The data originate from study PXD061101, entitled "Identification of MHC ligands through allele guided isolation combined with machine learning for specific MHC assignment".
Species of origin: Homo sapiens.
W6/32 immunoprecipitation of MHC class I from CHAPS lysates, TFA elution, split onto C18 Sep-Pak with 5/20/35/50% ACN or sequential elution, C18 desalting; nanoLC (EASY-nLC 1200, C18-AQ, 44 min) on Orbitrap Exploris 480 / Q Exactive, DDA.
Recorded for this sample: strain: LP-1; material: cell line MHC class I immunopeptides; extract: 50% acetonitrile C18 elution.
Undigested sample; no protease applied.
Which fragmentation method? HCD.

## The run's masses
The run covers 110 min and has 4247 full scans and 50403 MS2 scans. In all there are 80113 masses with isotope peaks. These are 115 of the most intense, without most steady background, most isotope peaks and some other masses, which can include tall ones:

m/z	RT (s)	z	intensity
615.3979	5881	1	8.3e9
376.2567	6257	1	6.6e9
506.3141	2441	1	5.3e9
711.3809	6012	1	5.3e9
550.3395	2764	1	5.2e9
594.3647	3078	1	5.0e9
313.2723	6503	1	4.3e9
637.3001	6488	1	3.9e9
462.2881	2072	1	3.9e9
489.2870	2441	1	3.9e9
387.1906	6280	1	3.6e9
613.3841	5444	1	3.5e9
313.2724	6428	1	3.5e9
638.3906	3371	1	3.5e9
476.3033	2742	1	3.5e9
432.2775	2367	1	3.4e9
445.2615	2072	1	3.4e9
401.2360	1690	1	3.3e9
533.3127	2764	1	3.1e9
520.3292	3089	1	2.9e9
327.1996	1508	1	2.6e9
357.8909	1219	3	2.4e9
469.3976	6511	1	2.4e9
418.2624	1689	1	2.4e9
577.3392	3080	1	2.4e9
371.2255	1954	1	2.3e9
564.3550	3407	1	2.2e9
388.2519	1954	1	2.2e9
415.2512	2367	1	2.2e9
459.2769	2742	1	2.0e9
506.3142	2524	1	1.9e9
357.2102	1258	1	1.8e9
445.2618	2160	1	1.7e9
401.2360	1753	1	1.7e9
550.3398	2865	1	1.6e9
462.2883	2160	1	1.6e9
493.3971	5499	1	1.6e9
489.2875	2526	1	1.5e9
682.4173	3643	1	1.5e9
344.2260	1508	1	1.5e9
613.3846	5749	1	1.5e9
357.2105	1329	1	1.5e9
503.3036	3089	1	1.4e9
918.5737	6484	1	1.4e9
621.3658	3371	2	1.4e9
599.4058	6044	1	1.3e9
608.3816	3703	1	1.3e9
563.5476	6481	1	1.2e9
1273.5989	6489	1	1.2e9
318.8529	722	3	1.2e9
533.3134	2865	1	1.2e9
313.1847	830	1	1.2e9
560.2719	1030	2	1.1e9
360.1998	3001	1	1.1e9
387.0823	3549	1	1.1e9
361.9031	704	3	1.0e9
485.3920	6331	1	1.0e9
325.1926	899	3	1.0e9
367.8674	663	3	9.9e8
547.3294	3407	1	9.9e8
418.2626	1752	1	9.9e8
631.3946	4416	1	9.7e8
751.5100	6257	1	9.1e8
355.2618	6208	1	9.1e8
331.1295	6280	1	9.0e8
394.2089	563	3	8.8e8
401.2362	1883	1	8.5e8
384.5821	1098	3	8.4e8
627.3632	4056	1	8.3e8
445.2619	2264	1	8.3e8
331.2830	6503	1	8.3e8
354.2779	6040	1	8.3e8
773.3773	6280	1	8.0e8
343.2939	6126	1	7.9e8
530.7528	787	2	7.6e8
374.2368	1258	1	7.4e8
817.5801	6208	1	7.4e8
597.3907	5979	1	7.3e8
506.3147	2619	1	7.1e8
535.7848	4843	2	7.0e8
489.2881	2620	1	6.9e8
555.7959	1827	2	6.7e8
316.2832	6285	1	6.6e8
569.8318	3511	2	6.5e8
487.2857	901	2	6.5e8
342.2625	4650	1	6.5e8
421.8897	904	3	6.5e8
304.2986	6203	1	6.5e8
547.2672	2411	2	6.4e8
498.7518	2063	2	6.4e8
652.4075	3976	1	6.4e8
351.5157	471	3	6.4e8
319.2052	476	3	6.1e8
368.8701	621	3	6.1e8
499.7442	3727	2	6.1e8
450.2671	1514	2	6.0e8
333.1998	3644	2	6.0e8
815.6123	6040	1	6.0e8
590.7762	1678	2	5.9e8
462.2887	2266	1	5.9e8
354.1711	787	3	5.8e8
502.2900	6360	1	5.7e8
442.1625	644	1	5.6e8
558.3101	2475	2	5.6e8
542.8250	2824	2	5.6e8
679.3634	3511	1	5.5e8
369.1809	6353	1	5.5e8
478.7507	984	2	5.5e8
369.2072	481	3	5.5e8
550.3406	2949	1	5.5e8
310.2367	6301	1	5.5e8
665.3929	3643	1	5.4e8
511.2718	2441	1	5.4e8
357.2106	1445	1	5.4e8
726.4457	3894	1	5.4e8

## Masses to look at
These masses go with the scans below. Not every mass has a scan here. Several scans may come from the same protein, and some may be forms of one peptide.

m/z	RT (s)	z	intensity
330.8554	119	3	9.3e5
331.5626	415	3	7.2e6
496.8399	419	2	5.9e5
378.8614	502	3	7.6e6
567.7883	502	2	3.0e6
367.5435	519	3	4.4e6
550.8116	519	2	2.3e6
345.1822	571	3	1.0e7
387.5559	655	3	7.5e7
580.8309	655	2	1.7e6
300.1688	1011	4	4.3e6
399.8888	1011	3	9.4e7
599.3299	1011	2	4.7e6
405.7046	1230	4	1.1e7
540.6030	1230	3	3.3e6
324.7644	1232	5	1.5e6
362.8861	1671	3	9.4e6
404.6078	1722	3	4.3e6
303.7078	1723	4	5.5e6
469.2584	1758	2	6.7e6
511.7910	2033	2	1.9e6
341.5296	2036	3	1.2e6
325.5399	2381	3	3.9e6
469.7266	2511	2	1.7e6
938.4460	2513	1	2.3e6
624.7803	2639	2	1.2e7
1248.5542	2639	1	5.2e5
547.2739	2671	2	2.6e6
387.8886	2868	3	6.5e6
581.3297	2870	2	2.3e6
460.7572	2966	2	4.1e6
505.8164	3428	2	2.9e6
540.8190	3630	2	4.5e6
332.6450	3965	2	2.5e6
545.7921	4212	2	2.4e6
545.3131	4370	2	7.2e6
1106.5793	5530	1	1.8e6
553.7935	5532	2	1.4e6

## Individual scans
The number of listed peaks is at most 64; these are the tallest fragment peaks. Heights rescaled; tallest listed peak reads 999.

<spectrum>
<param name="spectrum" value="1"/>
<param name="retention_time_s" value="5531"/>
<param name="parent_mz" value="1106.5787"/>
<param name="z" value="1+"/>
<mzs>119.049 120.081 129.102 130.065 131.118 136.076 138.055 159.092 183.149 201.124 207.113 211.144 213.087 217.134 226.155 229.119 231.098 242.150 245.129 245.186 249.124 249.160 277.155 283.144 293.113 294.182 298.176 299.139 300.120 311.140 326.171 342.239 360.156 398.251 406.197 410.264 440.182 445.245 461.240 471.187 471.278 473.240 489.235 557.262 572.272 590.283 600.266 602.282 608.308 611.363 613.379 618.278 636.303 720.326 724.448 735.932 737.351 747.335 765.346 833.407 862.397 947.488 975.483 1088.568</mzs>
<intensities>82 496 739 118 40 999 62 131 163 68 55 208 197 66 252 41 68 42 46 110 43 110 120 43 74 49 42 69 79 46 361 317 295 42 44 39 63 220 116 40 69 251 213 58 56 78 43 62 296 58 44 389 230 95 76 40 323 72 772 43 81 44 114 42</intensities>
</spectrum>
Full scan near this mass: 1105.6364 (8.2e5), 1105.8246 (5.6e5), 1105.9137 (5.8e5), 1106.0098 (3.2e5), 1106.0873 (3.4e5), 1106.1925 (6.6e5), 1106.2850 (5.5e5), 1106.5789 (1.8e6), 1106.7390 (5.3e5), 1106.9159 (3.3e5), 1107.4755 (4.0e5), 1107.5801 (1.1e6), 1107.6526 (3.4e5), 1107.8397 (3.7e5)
Putative peptide: FPDLYEPIL, probability 99%
Protein: Ubiquitin carboxyl-terminal hydrolase 38 (USP38, Q8NB14)
Annotation:
- imm F, 120.081
- imm Y, 136.076
- internal-PI-CO, 183.149
- internal-DL-CO, 201.124
- internal-PI, 211.144
- internal-PD, 213.087
- a2, 217.134
- internal-DL, 229.119
- b2, 245.129
- y2, 245.186
- internal-LY-CO, 249.160
- internal-LY, 277.155
- internal-YE, 293.113
- internal-PDL, 326.171
- y3, 342.239
- b3, 360.156
- internal-LYE, 406.197
- a4, 445.245
- y4, 471.278
- b4, 473.240
- internal-PDLY, 489.235
- a5, 608.308
- internal-PDLYE, 618.278
- b5, 636.303
- a6, 737.351
- b6-H2O, 747.335
- b6, 765.346
- b7, 862.397
- a8, 947.488
- b8, 975.483
- parent-H2O, 1088.568

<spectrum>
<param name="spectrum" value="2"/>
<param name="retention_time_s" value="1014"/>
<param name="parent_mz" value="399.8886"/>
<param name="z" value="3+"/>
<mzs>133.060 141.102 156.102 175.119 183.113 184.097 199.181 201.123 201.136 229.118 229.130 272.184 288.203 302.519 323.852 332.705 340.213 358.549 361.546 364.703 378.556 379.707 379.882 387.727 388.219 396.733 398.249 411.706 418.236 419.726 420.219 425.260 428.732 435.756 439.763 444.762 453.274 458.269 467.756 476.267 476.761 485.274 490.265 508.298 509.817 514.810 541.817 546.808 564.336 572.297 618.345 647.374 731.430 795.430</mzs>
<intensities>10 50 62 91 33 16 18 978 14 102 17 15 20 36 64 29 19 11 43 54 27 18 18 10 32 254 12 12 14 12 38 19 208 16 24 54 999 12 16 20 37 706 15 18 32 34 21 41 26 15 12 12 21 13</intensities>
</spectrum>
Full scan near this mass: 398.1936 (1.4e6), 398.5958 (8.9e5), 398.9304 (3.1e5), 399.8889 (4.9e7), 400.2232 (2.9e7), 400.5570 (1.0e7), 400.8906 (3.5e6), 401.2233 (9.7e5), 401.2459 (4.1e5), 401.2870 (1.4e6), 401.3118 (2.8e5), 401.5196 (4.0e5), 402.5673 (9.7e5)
Putative peptide: DIIQRM[Oxidation]HLR, probability 99%
Protein: Guanine nucleotide-binding protein G(s) subunit alpha isoforms short (GNAS, P63092)
Annotation:
- y1, 175.119
- a2, 201.123
- b2, 229.118
- y2, 288.203
- y7^3, 323.852
- y5-CH4SO^2, 332.705
- y8^3, 361.546
- y5^2, 364.703
- parent-CH4SO^3, 378.556
- y6-CH4SO^2, 396.733
- internal-IQR, 398.249
- y6-NH3^2, 420.219
- y3, 425.260
- y6^2, 428.732
- y7-CH4SO^2, 453.274
- y7-NH3^2, 476.761
- y7^2, 485.274
- y4-CH4SO, 508.298
- y8-CH4SO^2, 509.817
- y8^2, 541.817
- y4, 572.297

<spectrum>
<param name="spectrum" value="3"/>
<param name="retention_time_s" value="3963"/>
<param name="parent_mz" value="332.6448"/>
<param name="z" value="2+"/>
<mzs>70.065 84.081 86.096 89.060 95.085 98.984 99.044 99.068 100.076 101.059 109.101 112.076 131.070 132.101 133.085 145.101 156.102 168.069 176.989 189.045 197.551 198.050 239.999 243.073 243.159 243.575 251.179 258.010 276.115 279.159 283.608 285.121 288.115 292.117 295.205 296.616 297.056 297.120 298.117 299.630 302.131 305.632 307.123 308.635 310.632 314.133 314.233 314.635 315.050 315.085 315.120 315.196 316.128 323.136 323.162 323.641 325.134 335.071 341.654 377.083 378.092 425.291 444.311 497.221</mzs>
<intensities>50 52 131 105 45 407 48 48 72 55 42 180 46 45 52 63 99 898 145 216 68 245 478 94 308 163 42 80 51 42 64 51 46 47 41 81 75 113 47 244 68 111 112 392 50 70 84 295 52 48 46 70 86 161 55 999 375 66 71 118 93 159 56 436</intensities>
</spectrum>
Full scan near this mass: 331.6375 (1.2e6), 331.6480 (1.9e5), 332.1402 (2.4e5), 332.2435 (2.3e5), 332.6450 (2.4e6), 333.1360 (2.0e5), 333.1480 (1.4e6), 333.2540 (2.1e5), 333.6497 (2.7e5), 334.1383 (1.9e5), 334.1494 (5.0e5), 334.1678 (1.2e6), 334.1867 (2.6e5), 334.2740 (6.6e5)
Putative peptide: no reliable match

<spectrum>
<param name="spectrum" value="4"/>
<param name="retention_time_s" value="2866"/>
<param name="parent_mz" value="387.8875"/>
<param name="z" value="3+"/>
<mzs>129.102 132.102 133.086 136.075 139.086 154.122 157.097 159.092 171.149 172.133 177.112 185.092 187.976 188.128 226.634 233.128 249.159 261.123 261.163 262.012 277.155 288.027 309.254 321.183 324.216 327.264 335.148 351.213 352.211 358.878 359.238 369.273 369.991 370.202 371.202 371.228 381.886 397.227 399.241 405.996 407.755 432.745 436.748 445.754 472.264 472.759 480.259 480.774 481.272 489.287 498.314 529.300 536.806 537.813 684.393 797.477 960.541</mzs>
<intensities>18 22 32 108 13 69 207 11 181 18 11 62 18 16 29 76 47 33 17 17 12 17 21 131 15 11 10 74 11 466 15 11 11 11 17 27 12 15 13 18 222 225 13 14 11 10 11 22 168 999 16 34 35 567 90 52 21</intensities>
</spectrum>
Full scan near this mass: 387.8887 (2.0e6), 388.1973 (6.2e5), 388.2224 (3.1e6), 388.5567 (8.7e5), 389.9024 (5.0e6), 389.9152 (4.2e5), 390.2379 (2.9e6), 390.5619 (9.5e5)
Putative peptide: SPYLWRRAL, probability 99%
Protein: Neuropeptide W (NPW, Q8N729)
Annotation:
- y1, 132.102
- imm Y, 136.075
- a2, 157.097
- imm W, 159.092
- b2, 185.092
- internal-PY-CO, 233.128
- internal-YL-CO, 249.159
- internal-PY, 261.123
- internal-YL, 277.155
- y5^2, 351.213
- y8^3, 358.878
- y3, 359.238
- parent-H2O^3, 381.886
- y6-NH3^2, 399.241
- y6^2, 407.755
- b7^2, 480.259
- y7-NH3^2, 480.774
- y7^2, 489.287
- y4-NH3, 498.314
- y8-NH3^2, 529.300
- y8^2, 537.813
- y5-NH3, 684.393
- y6-NH3, 797.477
- y7-NH3, 960.541

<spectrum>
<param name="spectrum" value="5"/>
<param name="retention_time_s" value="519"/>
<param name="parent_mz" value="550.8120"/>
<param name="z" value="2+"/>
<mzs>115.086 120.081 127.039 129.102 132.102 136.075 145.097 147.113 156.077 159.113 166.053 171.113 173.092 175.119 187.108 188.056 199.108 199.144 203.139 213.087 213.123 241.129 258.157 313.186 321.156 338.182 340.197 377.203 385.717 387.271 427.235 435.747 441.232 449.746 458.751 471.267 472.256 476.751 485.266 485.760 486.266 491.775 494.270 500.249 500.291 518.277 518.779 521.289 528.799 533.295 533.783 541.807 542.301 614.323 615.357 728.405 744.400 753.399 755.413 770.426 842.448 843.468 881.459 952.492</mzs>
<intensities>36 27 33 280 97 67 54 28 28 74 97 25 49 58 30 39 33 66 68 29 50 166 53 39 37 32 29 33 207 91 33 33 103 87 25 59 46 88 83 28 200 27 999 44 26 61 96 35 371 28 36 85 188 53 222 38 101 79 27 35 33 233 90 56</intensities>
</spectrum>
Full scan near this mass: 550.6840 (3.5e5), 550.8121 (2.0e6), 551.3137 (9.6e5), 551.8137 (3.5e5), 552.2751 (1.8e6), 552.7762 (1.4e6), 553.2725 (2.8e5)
Putative peptide: TRVEQRQAL, probability 99%
Protein: Helicase SRCAP (SRCAP, Q6ZRS2)
Annotation:
- y1, 132.102
- y2, 203.139
- b2-NH3, 241.129
- b2, 258.157
- y3-H2O, 313.186
- b3-NH3, 340.197
- b6-NH3^2, 377.203
- b6^2, 385.717
- b7-NH3^2, 441.232
- b7^2, 449.746
- b8-NH3^2, 476.751
- b8^2, 485.266
- b4, 486.266
- y8-NH3^2, 491.775
- y8^2, 500.291
- parent-H2O^2, 541.807
- parent-NH3^2, 542.301
- b5, 614.323
- y5, 615.357
- y6, 744.400
- b6-NH3, 753.399
- b6, 770.426
- y7, 843.468
- b7-NH3, 881.459
- b8-NH3, 952.492

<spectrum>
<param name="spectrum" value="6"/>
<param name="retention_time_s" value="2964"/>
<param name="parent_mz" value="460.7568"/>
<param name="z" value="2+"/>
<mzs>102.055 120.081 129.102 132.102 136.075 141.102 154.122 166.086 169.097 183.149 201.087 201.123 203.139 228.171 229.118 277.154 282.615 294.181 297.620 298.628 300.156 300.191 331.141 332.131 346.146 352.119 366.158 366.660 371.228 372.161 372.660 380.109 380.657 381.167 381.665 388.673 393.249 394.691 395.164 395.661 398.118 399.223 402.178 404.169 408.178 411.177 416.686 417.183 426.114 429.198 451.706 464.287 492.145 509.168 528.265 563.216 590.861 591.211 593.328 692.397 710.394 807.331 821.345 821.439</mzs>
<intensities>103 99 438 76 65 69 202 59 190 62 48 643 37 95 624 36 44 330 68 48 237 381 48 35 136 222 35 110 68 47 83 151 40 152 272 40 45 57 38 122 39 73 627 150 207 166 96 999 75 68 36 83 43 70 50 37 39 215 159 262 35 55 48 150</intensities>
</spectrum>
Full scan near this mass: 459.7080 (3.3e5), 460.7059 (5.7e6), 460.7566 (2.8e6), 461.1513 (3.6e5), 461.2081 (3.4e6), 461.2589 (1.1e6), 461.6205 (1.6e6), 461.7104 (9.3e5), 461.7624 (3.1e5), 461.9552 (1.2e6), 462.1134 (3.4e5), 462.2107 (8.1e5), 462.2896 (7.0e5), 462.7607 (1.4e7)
Putative peptide: VEVEAVKF, probability 99%
Protein: SRC kinase signaling inhibitor 1 (SRCIN1, Q9C0H9)
Annotation:
- imm E, 102.055
- imm F, 120.081
- y1, 166.086
- a2, 201.123
- b2, 229.118
- y2-NH3, 277.154
- y2, 294.181
- internal-VEA, 300.156
- a3, 300.191
- y3, 393.249
- internal-VEAV, 399.223
- internal-EVEA, 429.198
- y4, 464.287
- b5, 528.265
- y5, 593.328
- y6, 692.397
- y7, 821.439

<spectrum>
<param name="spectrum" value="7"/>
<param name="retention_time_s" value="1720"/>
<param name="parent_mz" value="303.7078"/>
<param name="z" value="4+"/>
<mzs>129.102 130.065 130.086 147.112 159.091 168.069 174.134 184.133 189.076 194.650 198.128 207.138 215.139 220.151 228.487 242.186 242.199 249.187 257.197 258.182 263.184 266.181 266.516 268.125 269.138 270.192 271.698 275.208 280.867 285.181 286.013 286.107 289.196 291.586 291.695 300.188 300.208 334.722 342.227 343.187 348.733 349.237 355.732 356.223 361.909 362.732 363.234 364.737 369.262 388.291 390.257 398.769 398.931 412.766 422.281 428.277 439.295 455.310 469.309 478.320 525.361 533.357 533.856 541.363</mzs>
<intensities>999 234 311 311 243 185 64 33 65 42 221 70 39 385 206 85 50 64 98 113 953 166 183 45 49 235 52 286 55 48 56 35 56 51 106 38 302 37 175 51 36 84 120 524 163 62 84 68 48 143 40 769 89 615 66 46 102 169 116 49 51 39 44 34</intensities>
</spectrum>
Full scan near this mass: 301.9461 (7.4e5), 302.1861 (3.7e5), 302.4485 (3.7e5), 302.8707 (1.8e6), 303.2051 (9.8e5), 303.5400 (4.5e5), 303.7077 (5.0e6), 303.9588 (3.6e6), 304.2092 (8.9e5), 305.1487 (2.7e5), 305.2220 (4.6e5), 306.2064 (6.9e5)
Putative peptide: RLVRWLLKK, probability 99%
Protein: Sterol regulatory element-binding protein 2 (SREBF2, Q12772)
Annotation:
- y1-H2O, 129.102
- y1-NH3, 130.086
- y1, 147.112
- imm W, 159.091
- y3^2, 194.650
- internal-LK, 242.186
- a2, 242.199
- y2-H2O, 257.197
- y2-NH3, 258.182
- b4^2, 263.184
- b2, 270.192
- y2, 275.208
- internal-RW, 343.187
- b5^2, 356.223
- b3, 369.262
- y3, 388.291
- b6^2, 412.766
- y6^2, 422.281
- b7^2, 469.309
- b4, 525.361
- b8^2, 533.357
- b8^2 isotope, 533.856

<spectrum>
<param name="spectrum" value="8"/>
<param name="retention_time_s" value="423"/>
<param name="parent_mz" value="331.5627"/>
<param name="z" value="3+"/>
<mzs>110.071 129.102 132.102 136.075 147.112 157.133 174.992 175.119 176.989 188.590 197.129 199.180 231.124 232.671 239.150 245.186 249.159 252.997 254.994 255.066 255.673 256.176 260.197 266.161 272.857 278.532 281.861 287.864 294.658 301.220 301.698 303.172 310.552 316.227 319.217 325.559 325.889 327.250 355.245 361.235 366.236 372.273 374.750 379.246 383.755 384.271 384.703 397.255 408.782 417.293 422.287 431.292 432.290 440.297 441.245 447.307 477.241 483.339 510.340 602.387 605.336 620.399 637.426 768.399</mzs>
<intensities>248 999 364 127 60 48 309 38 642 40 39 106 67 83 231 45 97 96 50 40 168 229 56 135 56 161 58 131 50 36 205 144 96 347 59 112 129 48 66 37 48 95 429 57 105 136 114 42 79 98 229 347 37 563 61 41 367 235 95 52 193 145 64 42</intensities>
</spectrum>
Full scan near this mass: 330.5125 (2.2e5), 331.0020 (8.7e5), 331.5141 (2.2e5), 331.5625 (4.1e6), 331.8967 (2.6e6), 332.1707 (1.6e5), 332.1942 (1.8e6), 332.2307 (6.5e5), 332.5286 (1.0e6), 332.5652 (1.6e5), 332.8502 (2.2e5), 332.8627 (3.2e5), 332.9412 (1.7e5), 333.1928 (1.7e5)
Putative peptide: VRVKHKLL, probability 99%
Protein: Succinate--CoA ligase [ADP/GDP-forming] subunit alpha, mitochondrial (SUCLG1, P53597)
Annotation:
- imm H, 110.071
- y1, 132.102
- b2-NH3, 239.150
- y2, 245.186
- y4^2, 255.673
- b2, 256.176
- b5-H2O^2, 301.698
- parent-H2O^3, 325.559
- parent-NH3^3, 325.889
- a3, 327.250
- b3, 355.245
- b6-NH3^2, 366.236
- b6^2, 374.750
- internal-HKL, 379.246
- internal-RVK, 384.271
- b7-H2O^2, 422.287
- b7^2, 431.292
- y7^2, 447.307
- b4, 483.339
- y4, 510.340
- b5-H2O, 602.387
- b5, 620.399

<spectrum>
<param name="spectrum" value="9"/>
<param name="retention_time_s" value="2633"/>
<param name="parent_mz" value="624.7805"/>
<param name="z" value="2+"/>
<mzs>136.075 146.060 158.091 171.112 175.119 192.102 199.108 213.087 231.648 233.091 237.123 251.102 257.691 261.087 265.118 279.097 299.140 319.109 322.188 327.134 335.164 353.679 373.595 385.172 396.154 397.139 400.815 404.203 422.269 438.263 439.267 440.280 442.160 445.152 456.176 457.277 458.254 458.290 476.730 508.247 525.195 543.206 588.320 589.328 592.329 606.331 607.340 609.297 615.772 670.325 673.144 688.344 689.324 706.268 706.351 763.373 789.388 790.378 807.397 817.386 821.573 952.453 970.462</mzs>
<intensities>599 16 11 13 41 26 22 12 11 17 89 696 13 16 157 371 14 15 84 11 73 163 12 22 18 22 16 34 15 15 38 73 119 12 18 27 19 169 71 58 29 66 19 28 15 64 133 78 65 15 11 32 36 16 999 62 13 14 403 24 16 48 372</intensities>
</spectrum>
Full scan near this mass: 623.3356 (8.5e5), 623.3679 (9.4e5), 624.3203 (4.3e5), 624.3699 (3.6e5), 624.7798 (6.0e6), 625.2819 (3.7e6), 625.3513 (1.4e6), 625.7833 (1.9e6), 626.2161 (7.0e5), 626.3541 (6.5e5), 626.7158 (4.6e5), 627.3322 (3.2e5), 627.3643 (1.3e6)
Putative peptide: DYYTPTGEFR, probability 99%
Protein: Dolichyl-diphosphooligosaccharide--protein glycosyltransferase subunit STT3A (STT3A, P46977)
Annotation:
- imm Y, 136.075
- y1-NH3, 158.091
- internal-TP-CO, 171.112
- y1, 175.119
- internal-TP, 199.108
- internal-YT-CO, 237.123
- a2, 251.102
- b2-H2O, 261.087
- internal-YT, 265.118
- b2, 279.097
- internal-YY-CO, 299.140
- y2, 322.188
- internal-YY, 327.134
- y6^2, 353.679
- internal-PTGE, 385.172
- y7^2, 404.203
- b3, 442.160
- y8-H2O^2, 476.730
- y4, 508.247
- b4-H2O, 525.195
- b4, 543.206
- y5, 609.297
- parent-H2O^2, 615.772
- y6-H2O, 688.344
- y6-NH3, 689.324
- y6, 706.351
- y7-H2O, 789.388
- y7-NH3, 790.378
- y7, 807.397
- y8-H2O, 952.453
- y8, 970.462

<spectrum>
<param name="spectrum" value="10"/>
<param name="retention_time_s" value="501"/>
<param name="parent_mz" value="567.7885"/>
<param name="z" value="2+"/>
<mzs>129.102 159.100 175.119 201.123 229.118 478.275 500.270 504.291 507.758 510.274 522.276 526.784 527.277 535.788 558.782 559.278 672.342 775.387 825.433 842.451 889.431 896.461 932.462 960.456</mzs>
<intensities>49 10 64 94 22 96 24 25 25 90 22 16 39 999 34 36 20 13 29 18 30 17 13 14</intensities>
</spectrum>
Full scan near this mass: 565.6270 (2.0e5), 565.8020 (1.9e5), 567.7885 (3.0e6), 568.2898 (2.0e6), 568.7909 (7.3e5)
Putative peptide: DINSRNM[Oxidation]IR, probability 90%
Protein: Chromodomain-helicase-DNA-binding protein 1 (CHD1, O14646)
Annotation:
- y1, 175.119
- a2, 201.123
- b2, 229.118
- y8-CH4SO^2, 478.275
- y8^2, 510.274
- parent-CH4SO^2, 535.788
- parent-H2O^2, 558.782
- parent-NH3^2, 559.278
- y6-NH3, 775.387
- y7-NH3, 889.431
- b8-CH4SO, 896.461
- a8, 932.462
- b8, 960.456

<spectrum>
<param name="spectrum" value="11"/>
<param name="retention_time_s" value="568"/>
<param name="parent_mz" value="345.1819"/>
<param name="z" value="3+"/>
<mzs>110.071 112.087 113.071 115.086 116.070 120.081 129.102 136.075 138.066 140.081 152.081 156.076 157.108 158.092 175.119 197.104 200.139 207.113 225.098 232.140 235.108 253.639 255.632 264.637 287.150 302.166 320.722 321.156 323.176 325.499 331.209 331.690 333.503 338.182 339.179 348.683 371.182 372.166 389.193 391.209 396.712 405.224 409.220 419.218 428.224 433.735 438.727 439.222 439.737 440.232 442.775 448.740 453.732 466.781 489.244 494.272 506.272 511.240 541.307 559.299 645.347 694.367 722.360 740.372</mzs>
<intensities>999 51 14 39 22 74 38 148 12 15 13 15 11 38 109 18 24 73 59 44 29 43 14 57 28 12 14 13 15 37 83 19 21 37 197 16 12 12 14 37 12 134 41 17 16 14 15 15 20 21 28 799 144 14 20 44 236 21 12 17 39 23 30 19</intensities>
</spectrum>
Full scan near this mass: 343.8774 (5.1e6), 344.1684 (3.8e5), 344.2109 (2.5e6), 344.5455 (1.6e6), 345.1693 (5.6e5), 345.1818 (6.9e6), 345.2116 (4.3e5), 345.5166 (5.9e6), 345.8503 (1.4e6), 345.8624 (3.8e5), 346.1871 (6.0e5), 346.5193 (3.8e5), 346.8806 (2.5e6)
Putative peptide: HSFRPAYR, probability 99%
Protein: Sterol regulatory element-binding protein 2 (SREBF2, Q12772)
Annotation:
- imm H, 110.071
- imm R-NH3, 112.087
- imm F, 120.081
- imm Y, 136.075
- y1-H2O, 157.108
- y1-NH3, 158.092
- y1, 175.119
- a2, 197.104
- internal-SF-CO, 207.113
- b2, 225.098
- internal-SF, 235.108
- y4^2, 253.639
- b4-H2O^2, 255.632
- b4^2, 264.637
- y2-NH3, 321.156
- y5-NH3^2, 323.176
- y5^2, 331.690
- y2, 338.182
- parent-H2O^3, 339.179
- b6^2, 348.683
- b3, 372.166
- y3-H2O, 391.209
- y6-NH3^2, 396.712
- y6^2, 405.224
- y3, 409.220
- y7-H2O^2, 439.737
- y7-NH3^2, 440.232
- y7^2, 448.740
- y4-NH3, 489.244
- y4, 506.272
- b4-NH3, 511.240
- y5-NH3, 645.347

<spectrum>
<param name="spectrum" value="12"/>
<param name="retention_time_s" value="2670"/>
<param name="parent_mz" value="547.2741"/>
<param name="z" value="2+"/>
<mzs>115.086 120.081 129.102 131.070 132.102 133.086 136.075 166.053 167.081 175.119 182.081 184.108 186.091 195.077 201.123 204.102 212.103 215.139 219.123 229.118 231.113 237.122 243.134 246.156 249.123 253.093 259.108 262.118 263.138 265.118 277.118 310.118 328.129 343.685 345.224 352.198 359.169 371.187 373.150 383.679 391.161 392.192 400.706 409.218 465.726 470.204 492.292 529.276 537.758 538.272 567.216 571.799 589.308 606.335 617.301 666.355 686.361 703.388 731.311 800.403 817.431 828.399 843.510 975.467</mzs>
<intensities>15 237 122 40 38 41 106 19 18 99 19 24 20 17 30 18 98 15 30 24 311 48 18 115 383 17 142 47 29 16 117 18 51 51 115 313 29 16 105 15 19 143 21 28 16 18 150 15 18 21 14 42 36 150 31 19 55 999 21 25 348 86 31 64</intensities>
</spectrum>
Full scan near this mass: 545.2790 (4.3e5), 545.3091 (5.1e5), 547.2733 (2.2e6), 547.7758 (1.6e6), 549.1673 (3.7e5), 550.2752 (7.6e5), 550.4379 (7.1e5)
Putative peptide: EFNPNFVAR, probability 99%
Protein: Multifunctional methyltransferase subunit TRM112-like protein (TRMT112, Q9UI30)
Annotation:
- imm F, 120.081
- y1, 175.119
- internal-NP-CO, 184.108
- internal-NP, 212.103
- y2, 246.156
- a2, 249.123
- b2-H2O, 259.108
- internal-FN, 262.118
- b2, 277.118
- y6-NH3^2, 343.685
- y3, 345.224
- y6^2, 352.198
- internal-FNP, 359.169
- b3-H2O, 373.150
- b3, 391.161
- y7-NH3^2, 400.706
- y7^2, 409.218
- b4-H2O, 470.204
- y4, 492.292
- internal-PNFVA, 529.276
- parent-H2O^2, 538.272
- y5-NH3, 589.308
- y5, 606.335
- y6-NH3, 686.361
- y6, 703.388
- b6-H2O, 731.311
- y7-NH3, 800.403
- y7, 817.431

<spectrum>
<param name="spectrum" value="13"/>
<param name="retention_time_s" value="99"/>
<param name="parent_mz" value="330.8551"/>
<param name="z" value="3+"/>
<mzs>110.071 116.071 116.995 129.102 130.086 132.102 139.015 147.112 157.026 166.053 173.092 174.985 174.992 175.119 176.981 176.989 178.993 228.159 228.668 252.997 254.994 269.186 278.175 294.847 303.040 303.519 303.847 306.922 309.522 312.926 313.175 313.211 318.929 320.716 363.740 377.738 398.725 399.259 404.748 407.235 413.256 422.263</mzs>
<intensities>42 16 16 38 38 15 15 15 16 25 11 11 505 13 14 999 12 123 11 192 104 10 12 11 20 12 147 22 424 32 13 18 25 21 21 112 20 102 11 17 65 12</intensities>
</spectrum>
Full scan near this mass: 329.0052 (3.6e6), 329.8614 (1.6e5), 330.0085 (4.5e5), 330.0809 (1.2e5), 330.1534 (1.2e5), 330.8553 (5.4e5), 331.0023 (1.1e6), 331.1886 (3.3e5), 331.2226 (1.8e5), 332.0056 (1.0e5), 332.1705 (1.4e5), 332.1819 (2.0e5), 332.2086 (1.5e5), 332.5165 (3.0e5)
Putative peptide: IRTIRNAM[Oxidation], probability 90%
Protein: Eukaryotic translation initiation factor 3 subunit C-like protein (EIF3CL, B5ME19) (or a close relative)
Annotation:
- y1, 166.053
- y2-CH4SO, 173.092
- parent-CH4SO^3, 309.522
- b5^2, 320.716
- b6^2, 377.738
- b7-NH3^2, 404.748
- b7^2, 413.256

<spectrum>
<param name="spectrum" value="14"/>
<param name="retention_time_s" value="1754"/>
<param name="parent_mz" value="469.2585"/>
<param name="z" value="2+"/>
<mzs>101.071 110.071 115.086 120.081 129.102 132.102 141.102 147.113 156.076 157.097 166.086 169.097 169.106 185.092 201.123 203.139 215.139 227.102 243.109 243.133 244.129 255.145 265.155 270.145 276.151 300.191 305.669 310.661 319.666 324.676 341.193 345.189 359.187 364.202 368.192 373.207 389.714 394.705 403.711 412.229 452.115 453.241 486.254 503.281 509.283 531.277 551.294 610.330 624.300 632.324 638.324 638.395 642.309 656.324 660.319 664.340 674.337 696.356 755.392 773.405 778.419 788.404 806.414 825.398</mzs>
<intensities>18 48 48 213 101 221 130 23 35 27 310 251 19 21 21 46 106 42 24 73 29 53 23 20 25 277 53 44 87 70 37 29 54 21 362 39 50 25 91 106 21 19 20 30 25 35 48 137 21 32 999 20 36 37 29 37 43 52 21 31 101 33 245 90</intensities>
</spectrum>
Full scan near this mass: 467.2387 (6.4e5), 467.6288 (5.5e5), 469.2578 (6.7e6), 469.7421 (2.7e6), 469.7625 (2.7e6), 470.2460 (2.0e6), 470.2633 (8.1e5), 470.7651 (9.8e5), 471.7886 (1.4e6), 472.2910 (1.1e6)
Putative peptide: SPRAPEPAL, probability 99%
Protein: Neuropeptide W (NPW, Q8N729)
Annotation:
- y1, 132.102
- internal-AP-CO, 141.102
- a2, 157.097
- internal-AP, 169.097
- b2, 185.092
- y2, 203.139
- internal-PE, 227.102
- b5^2, 255.145
- y3, 300.191
- b6-H2O^2, 310.661
- b6^2, 319.666
- b3, 341.193
- b7-H2O^2, 359.187
- b7^2, 368.192
- b8-H2O^2, 394.705
- b8^2, 403.711
- b4, 412.229
- b5, 509.283
- internal-PRAPE, 551.294
- a6, 610.330
- b6, 638.324
- a8, 778.419
- b8-H2O, 788.404
- b8, 806.414

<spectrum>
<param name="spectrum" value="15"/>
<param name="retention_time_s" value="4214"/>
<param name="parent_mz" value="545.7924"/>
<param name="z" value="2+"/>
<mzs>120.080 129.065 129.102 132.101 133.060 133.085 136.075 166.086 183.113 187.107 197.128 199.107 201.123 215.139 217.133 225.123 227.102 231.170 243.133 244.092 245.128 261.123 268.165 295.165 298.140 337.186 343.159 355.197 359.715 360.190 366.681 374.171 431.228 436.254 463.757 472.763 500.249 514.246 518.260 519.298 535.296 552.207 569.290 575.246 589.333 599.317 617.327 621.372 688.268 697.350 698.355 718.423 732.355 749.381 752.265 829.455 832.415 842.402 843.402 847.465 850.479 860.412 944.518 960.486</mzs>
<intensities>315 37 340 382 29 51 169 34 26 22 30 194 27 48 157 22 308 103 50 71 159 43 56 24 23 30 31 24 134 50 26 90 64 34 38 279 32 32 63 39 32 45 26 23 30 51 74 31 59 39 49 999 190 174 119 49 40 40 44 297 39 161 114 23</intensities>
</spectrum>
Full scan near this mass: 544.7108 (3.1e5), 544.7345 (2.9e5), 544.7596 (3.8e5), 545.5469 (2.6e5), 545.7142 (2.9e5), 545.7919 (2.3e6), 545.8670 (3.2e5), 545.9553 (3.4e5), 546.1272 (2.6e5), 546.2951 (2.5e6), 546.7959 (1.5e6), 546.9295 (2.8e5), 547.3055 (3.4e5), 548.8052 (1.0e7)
Putative peptide: YPVASVDQVL, probability 99%
Protein: Polyamine-transporting ATPase 13A3 (ATP13A3, Q9H7F0)
Annotation:
- y1, 132.101
- imm Y, 136.075
- y2, 231.170
- b2, 261.123
- internal-PVA, 268.165
- internal-VDQ, 343.159
- internal-PVAS, 355.197
- b3, 360.190
- b4, 431.228
- b5-H2O, 500.249
- b5, 518.260
- internal-PVASVD, 569.290
- a6, 589.333
- b6-H2O, 599.317
- b6, 617.327
- b7, 732.355
- a8, 832.415
- b8-H2O, 842.402
- b8, 860.412
Likely interfering peptide: FPEPGRLYL [z=2] - b2 245.128, y2 295.165, b3 374.171, y5 621.372, y6 718.423, y7 847.465, y8 944.518, b8 960.486

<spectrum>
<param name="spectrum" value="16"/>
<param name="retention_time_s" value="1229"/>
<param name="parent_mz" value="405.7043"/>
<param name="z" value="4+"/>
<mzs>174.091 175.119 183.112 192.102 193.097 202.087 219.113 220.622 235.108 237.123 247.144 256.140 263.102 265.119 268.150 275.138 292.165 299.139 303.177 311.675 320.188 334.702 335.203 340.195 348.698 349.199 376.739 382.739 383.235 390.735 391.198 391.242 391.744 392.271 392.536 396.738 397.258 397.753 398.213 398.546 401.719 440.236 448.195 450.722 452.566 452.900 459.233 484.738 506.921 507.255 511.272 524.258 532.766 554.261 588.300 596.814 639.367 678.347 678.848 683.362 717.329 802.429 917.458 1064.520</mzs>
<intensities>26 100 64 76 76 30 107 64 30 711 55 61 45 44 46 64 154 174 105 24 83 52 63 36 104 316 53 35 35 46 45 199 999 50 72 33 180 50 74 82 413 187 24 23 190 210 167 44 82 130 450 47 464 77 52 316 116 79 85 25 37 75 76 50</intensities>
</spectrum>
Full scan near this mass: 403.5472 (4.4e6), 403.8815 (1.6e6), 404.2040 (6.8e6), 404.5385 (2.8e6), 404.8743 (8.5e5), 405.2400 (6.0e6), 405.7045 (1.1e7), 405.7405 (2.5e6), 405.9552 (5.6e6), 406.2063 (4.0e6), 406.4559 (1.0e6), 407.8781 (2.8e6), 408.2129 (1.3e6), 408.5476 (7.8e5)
Putative peptide: TYYKFDYKAHQR, probability 99%
Protein: Eukaryotic translation initiation factor 3 subunit C-like protein (EIF3CL, B5ME19) (or a close relative)
Annotation:
- y1, 175.119
- y3^2, 220.622
- internal-FD-CO, 235.108
- a2, 237.123
- y4^2, 256.140
- internal-FD, 263.102
- b2, 265.119
- y6^3, 268.150
- internal-YK, 292.165
- y2, 303.177
- y5-NH3^2, 311.675
- y5^2, 320.188
- internal-KFD, 391.198
- y9^3, 398.213
- y9^3 isotope, 398.546
- y6^2, 401.719
- y3, 440.236
- y7-NH3^2, 450.722
- y10^3, 452.566
- y10^3 isotope, 452.900
- y7^2, 459.233
- y11^3, 506.921
- y11^3 isotope, 507.255
- y4, 511.272
- y8-NH3^2, 524.258
- y8^2, 532.766
- internal-YKFD, 554.261
- y9-NH3^2, 588.300
- y9^2, 596.814
- y5, 639.367
- y10^2, 678.347
- y10^2 isotope, 678.848
- y6, 802.429
- y7, 917.458
- y8, 1064.520

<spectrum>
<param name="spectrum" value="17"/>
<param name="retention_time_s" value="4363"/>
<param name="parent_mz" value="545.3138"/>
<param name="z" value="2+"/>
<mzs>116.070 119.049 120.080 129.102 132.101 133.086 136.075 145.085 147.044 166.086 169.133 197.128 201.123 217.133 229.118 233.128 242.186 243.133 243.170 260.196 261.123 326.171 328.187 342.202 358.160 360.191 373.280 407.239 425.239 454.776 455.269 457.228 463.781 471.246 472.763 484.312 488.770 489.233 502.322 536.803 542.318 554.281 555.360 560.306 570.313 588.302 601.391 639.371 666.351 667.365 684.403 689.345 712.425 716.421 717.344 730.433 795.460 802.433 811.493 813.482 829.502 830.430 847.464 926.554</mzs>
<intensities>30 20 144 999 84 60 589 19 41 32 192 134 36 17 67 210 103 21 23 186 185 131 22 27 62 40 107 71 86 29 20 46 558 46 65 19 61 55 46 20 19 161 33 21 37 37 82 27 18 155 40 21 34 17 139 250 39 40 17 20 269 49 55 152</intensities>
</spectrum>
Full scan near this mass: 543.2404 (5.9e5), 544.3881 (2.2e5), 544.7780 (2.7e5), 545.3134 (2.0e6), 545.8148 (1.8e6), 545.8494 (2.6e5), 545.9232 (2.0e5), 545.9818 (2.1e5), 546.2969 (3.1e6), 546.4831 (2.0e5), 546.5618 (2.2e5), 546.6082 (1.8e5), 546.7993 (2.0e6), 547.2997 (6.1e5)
Putative peptide: YPVEVELKL, probability 99%
Protein: Deoxyribonuclease-1-like 1 (DNASE1L1, P49184)
Annotation:
- y1, 132.101
- imm Y, 136.075
- internal-PV-CO, 169.133
- internal-PV, 197.128
- internal-VE-CO, 201.123
- internal-VE, 229.118
- a2, 233.128
- y2-H2O, 242.186
- internal-EL, 243.133
- y2-NH3, 243.170
- y2, 260.196
- b2, 261.123
- internal-PVE, 326.171
- internal-VEV, 328.187
- internal-VEL, 342.202
- internal-EVE, 358.160
- b3, 360.191
- y3, 373.280
- internal-PVEV, 425.239
- y8-H2O^2, 454.776
- y8-NH3^2, 455.269
- internal-VEVE, 457.228
- y8^2, 463.781
- internal-EVEL, 471.246
- y4-H2O, 484.312
- b4, 489.233
- y4, 502.322
- parent-NH3^2, 536.803
- internal-PVEVE, 554.281
- a5, 560.306
- b5, 588.302
- y5, 601.391
- internal-PVEVEL, 667.365
- a6, 689.345
- y6-H2O, 712.425
- b6, 717.344
- y6, 730.433
- a7, 802.433
- y7-H2O, 811.493
- y7, 829.502
- b7, 830.430
- y8, 926.554

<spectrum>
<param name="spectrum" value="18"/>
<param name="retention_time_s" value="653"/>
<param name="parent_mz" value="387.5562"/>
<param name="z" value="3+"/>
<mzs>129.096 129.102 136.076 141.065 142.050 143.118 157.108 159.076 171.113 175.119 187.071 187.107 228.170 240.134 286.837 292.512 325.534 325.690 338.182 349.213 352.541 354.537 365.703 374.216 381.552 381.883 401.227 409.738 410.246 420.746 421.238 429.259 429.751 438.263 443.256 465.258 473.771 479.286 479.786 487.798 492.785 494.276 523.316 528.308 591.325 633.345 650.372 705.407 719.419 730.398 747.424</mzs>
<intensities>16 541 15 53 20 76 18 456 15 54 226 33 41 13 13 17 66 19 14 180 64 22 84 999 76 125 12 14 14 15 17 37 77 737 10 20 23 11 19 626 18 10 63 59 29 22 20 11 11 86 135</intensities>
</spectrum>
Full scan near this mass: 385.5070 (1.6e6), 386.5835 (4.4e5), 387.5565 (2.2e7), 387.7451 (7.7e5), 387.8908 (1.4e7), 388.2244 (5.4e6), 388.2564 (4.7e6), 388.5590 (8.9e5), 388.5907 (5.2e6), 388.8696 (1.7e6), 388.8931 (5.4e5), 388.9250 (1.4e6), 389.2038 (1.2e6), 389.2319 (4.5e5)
Putative peptide: DAVKPGVRYR, probability 99%
Protein: Methionine aminopeptidase 1 (METAP1, P53582)
Annotation:
- imm Y, 136.076
- internal-AV-CO, 143.118
- y1-H2O, 157.108
- a2, 159.076
- internal-AV, 171.113
- y1, 175.119
- b2, 187.071
- internal-VK, 228.170
- y7^3, 292.512
- y8^3, 325.534
- y5^2, 325.690
- y2, 338.182
- y9^3, 349.213
- y6-NH3^2, 365.703
- y6^2, 374.216
- parent-H2O^3, 381.552
- parent-NH3^3, 381.883
- y7-NH3^2, 429.751
- y7^2, 438.263
- y8-NH3^2, 479.286
- y8^2, 487.798
- y9^2, 523.316
- y5-NH3, 633.345
- y5, 650.372
- y6-NH3, 730.398
- y6, 747.424

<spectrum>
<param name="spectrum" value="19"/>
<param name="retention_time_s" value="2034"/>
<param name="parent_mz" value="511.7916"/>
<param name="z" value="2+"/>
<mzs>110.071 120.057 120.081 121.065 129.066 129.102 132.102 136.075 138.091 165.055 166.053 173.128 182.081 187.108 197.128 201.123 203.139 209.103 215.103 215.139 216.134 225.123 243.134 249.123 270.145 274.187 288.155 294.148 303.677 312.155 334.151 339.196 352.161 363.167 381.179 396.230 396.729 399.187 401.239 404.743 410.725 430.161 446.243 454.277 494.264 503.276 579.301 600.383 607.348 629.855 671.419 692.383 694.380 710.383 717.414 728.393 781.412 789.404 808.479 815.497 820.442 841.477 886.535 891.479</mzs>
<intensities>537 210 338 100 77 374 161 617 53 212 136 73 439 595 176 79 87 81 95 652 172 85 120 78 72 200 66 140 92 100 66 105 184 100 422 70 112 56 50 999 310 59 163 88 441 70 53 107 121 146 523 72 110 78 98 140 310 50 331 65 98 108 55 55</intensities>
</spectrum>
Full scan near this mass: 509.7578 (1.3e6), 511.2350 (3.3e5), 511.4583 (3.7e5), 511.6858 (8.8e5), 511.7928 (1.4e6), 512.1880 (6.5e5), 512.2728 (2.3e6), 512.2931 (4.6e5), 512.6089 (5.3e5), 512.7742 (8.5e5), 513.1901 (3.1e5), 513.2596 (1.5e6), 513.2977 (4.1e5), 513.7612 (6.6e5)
Putative peptide: DVHARLQAL, probability 99%
Protein: High affinity nerve growth factor receptor (NTRK1, P04629)
Annotation:
- imm H, 110.071
- y1, 132.102
- a2, 187.108
- y2, 203.139
- b2, 215.103
- b3-H2O, 334.151
- b3, 352.161
- y7-NH3^2, 396.230
- y7^2, 404.743
- b7^2, 410.725
- b8^2, 446.243
- y8^2, 454.277
- parent-NH3^2, 503.276
- b5, 579.301
- y5, 600.383
- y6, 671.419
- b6, 692.383
- y7, 808.479
- b7, 820.442
- b8, 891.479

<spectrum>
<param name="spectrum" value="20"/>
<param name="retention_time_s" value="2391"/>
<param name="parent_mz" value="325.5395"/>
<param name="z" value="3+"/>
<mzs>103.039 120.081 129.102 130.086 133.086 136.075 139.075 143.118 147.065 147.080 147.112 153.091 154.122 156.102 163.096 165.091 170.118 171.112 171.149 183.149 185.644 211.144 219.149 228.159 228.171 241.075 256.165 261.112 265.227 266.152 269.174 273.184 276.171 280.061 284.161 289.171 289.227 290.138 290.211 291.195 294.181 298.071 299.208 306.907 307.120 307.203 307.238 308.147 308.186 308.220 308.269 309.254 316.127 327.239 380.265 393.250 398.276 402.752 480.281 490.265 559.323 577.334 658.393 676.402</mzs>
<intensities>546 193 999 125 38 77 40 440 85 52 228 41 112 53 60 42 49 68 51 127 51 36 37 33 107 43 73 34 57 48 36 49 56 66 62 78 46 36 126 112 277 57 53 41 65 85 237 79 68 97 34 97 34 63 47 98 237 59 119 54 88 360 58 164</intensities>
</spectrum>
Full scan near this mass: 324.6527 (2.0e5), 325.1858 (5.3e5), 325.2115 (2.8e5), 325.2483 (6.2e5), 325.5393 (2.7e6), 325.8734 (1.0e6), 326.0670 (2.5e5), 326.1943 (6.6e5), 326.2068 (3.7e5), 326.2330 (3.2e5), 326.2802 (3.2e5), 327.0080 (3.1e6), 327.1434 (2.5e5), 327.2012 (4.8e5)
Putative peptide: AVKVPSVFK, probability 99%
Protein: Polyamine-transporting ATPase 13A3 (ATP13A3, Q9H7F0)
Annotation:
- imm F, 120.081
- y1-H2O, 129.102
- y1-NH3, 130.086
- a2, 143.118
- y1, 147.112
- b2, 171.112
- y2-H2O, 276.171
- internal-VPS, 284.161
- y5^2, 289.171
- y2, 294.181
- b3, 299.208
- internal-VKV, 327.239
- b4-H2O, 380.265
- y3, 393.250
- b4, 398.276
- y7^2, 402.752
- y4, 480.281
- y5-H2O, 559.323
- y5, 577.334
- y6-H2O, 658.393
- y6, 676.402

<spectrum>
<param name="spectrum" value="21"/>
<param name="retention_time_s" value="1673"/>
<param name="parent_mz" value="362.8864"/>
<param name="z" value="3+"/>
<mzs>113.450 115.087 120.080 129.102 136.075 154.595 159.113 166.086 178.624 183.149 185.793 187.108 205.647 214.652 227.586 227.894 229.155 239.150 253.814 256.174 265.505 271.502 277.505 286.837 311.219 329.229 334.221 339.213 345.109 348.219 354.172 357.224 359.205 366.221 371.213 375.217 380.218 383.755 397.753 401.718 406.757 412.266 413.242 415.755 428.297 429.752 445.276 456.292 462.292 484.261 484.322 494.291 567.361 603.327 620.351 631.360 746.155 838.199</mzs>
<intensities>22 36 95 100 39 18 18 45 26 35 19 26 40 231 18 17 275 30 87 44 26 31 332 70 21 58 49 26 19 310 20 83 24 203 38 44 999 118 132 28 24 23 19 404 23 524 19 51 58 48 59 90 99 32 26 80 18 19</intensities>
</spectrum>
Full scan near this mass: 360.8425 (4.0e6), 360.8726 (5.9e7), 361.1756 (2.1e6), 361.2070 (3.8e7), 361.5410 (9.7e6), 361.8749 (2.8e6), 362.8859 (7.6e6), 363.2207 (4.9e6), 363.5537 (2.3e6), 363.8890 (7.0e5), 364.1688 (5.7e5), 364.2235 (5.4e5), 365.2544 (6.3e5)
Putative peptide: VRTVM[Oxidation]RVPL, probability 99%
Protein: Immediate early response 3-interacting protein 1 (IER3IP1, Q9Y5U9)
Annotation:
- b2-NH3^2, 120.080
- y2, 229.155
- b2-NH3, 239.150
- b2, 256.174
- a3, 329.229
- b3-H2O, 339.213
- b3, 357.224
- b6-H2O^2, 371.213
- b6^2, 380.218
- a4, 428.297
- b7^2, 429.752
- b4, 456.292
- y8-CH4SO^2, 462.292
- y4, 484.322
- y8^2, 494.291
- y5-CH4SO, 567.361
- b5, 603.327
- y5, 631.360

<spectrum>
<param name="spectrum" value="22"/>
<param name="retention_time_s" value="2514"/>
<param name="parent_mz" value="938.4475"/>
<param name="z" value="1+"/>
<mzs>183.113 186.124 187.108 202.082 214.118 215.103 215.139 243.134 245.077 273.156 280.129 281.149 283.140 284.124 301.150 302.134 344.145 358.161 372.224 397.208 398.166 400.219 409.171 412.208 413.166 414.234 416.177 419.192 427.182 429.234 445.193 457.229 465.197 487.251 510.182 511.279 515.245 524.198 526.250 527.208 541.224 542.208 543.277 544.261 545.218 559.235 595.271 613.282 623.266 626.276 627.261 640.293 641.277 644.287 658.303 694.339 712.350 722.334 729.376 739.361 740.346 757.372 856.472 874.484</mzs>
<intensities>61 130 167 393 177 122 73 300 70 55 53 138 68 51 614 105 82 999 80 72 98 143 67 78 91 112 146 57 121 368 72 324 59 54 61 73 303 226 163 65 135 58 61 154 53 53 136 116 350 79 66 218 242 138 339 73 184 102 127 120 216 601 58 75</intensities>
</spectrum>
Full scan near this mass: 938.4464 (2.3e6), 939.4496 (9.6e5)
Putative peptide: LEDVSNVY, probability 99%
Protein: Integrator complex subunit 10 (INTS10, Q9NVR2)
Annotation:
- a2, 215.139
- b2, 243.134
- y2, 281.149
- internal-VSN-H2O, 283.140
- internal-DVS-H2O, 284.124
- internal-VSN, 301.150
- internal-DVS, 302.134
- internal-EDV, 344.145
- b3, 358.161
- internal-VSNV, 400.219
- internal-DVSN, 416.177
- a4, 429.234
- b4, 457.229
- y4-NH3, 465.197
- b5-H2O, 526.250
- b5, 544.261
- b6-H2O, 640.293
- b6-NH3, 641.277
- b6, 658.303
- a7, 729.376
- b7-H2O, 739.361
- b7-NH3, 740.346
- b7, 757.372

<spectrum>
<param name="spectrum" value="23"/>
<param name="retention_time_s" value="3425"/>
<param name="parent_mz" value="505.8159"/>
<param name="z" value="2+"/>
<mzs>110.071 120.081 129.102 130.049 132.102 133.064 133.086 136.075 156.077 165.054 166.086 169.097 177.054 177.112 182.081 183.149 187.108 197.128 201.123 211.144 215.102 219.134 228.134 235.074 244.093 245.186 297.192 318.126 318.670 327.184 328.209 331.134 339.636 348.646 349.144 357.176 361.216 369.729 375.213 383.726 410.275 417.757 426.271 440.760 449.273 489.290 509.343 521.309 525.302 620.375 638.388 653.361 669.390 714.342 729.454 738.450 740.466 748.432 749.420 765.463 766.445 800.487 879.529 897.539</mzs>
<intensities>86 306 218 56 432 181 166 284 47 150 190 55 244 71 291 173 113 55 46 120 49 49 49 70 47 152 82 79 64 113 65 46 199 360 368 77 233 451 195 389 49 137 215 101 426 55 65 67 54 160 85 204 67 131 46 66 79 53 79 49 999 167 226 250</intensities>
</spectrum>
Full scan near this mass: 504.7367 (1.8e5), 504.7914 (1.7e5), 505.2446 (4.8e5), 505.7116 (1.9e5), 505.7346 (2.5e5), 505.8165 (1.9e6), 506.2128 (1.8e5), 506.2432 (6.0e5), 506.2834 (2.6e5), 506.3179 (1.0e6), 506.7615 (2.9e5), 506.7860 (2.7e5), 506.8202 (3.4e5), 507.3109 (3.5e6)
Putative peptide: LPAKVEQIL, probability 99%
Protein: Chromodomain-helicase-DNA-binding protein 1 (CHD1, O14646) (or a close relative)
Annotation:
- y1, 132.102
- internal-PA, 169.097
- a2, 183.149
- b4-NH3^2, 197.128
- b2, 211.144
- y2, 245.186
- internal-PAK, 297.192
- internal-VEQ, 357.176
- b7-NH3^2, 375.213
- b7^2, 383.726
- b4, 410.275
- y8-NH3^2, 440.760
- y8^2, 449.273
- b5, 509.343
- internal-PAKVE, 525.302
- b6-H2O, 620.375
- b6, 638.388
- internal-PAKVEQ, 653.361
- y6, 729.454
- a7, 738.450
- b7-H2O, 748.432
- b7-NH3, 749.420
- b7, 766.445
- y7, 800.487
- b8, 879.529
- y8, 897.539

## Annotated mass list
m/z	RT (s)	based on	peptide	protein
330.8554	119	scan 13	IRTIRNAM[Oxidation]	EIF3CL (or a close relative)
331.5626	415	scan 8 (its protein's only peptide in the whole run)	VRVKHKLL	SUCLG1 (rests on one peptide)
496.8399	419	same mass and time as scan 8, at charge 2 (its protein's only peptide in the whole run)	VRVKHKLL	SUCLG1 (rests on one peptide)
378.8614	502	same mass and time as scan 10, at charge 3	DINSRNM[Oxidation]IR	CHD1
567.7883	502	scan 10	DINSRNM[Oxidation]IR	CHD1
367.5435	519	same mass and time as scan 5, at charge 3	TRVEQRQAL	SRCAP
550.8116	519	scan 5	TRVEQRQAL	SRCAP
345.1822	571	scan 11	HSFRPAYR	SREBF2
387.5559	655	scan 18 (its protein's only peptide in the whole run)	DAVKPGVRYR	METAP1 (rests on one peptide)
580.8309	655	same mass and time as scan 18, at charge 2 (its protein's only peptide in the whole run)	DAVKPGVRYR	METAP1 (rests on one peptide)
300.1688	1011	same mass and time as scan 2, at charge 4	DIIQRM[Oxidation]HLR	GNAS
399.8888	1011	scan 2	DIIQRM[Oxidation]HLR	GNAS
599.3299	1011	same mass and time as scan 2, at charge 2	DIIQRM[Oxidation]HLR	GNAS
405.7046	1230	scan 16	TYYKFDYKAHQR	EIF3CL (or a close relative)
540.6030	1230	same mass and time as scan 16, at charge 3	TYYKFDYKAHQR	EIF3CL (or a close relative)
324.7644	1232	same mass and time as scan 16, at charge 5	TYYKFDYKAHQR	EIF3CL (or a close relative)
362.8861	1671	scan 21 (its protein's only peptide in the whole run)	VRTVM[Oxidation]RVPL	IER3IP1 (rests on one peptide)
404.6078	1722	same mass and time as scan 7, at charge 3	RLVRWLLKK	SREBF2
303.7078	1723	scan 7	RLVRWLLKK	SREBF2
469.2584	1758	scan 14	SPRAPEPAL	NPW
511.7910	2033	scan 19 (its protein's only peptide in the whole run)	DVHARLQAL	NTRK1 (rests on one peptide)
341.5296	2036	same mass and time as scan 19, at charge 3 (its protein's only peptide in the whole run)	DVHARLQAL	NTRK1 (rests on one peptide)
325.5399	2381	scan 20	AVKVPSVFK	ATP13A3
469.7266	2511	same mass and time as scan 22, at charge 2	LEDVSNVY	INTS10
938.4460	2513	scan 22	LEDVSNVY	INTS10
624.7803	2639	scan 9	DYYTPTGEFR	STT3A
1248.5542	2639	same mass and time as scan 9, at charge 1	DYYTPTGEFR	STT3A
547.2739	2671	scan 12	EFNPNFVAR	TRMT112
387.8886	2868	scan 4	SPYLWRRAL	NPW
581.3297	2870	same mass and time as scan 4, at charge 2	SPYLWRRAL	NPW
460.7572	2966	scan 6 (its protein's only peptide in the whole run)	VEVEAVKF	SRCIN1 (rests on one peptide)
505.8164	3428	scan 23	LPAKVEQIL	CHD1 (or a close relative)
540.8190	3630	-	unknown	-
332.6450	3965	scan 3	unknown	-
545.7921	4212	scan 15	YPVASVDQVL	ATP13A3
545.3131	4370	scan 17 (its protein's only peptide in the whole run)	YPVEVELKL	DNASE1L1 (rests on one peptide)
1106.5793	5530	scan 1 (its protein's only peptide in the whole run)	FPDLYEPIL	USP38 (rests on one peptide)
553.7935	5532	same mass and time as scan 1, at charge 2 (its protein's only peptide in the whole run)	FPDLYEPIL	USP38 (rests on one peptide)

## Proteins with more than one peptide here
- Scans 4 and 14: 2 peptides of Neuropeptide W (NPW, Q8N729). These scans cover residues 58-66 and 117-125 of its 165 residues.
- Scans 7 and 11: 2 peptides of Sterol regulatory element-binding protein 2 (SREBF2, Q12772). These scans cover residues 632-640 and 1023-1030 of its 1141 residues.
- Scans 10 and 23: 2 peptides of Chromodomain-helicase-DNA-binding protein 1 (CHD1, O14646). These scans cover residues 564-572 and 706-714 of its 1710 residues. 1 of the peptides could also come from a close relative.
- Scans 13 and 16: 2 peptides of Eukaryotic translation initiation factor 3 subunit C-like protein (EIF3CL, B5ME19). These scans cover residues 64-71 and 511-522 of its 914 residues. Each could also come from a close relative.
- Scans 15 and 20: 2 peptides of Polyamine-transporting ATPase 13A3 (ATP13A3, Q9H7F0). These scans cover residues 197-205 and 1124-1133 of its 1226 residues.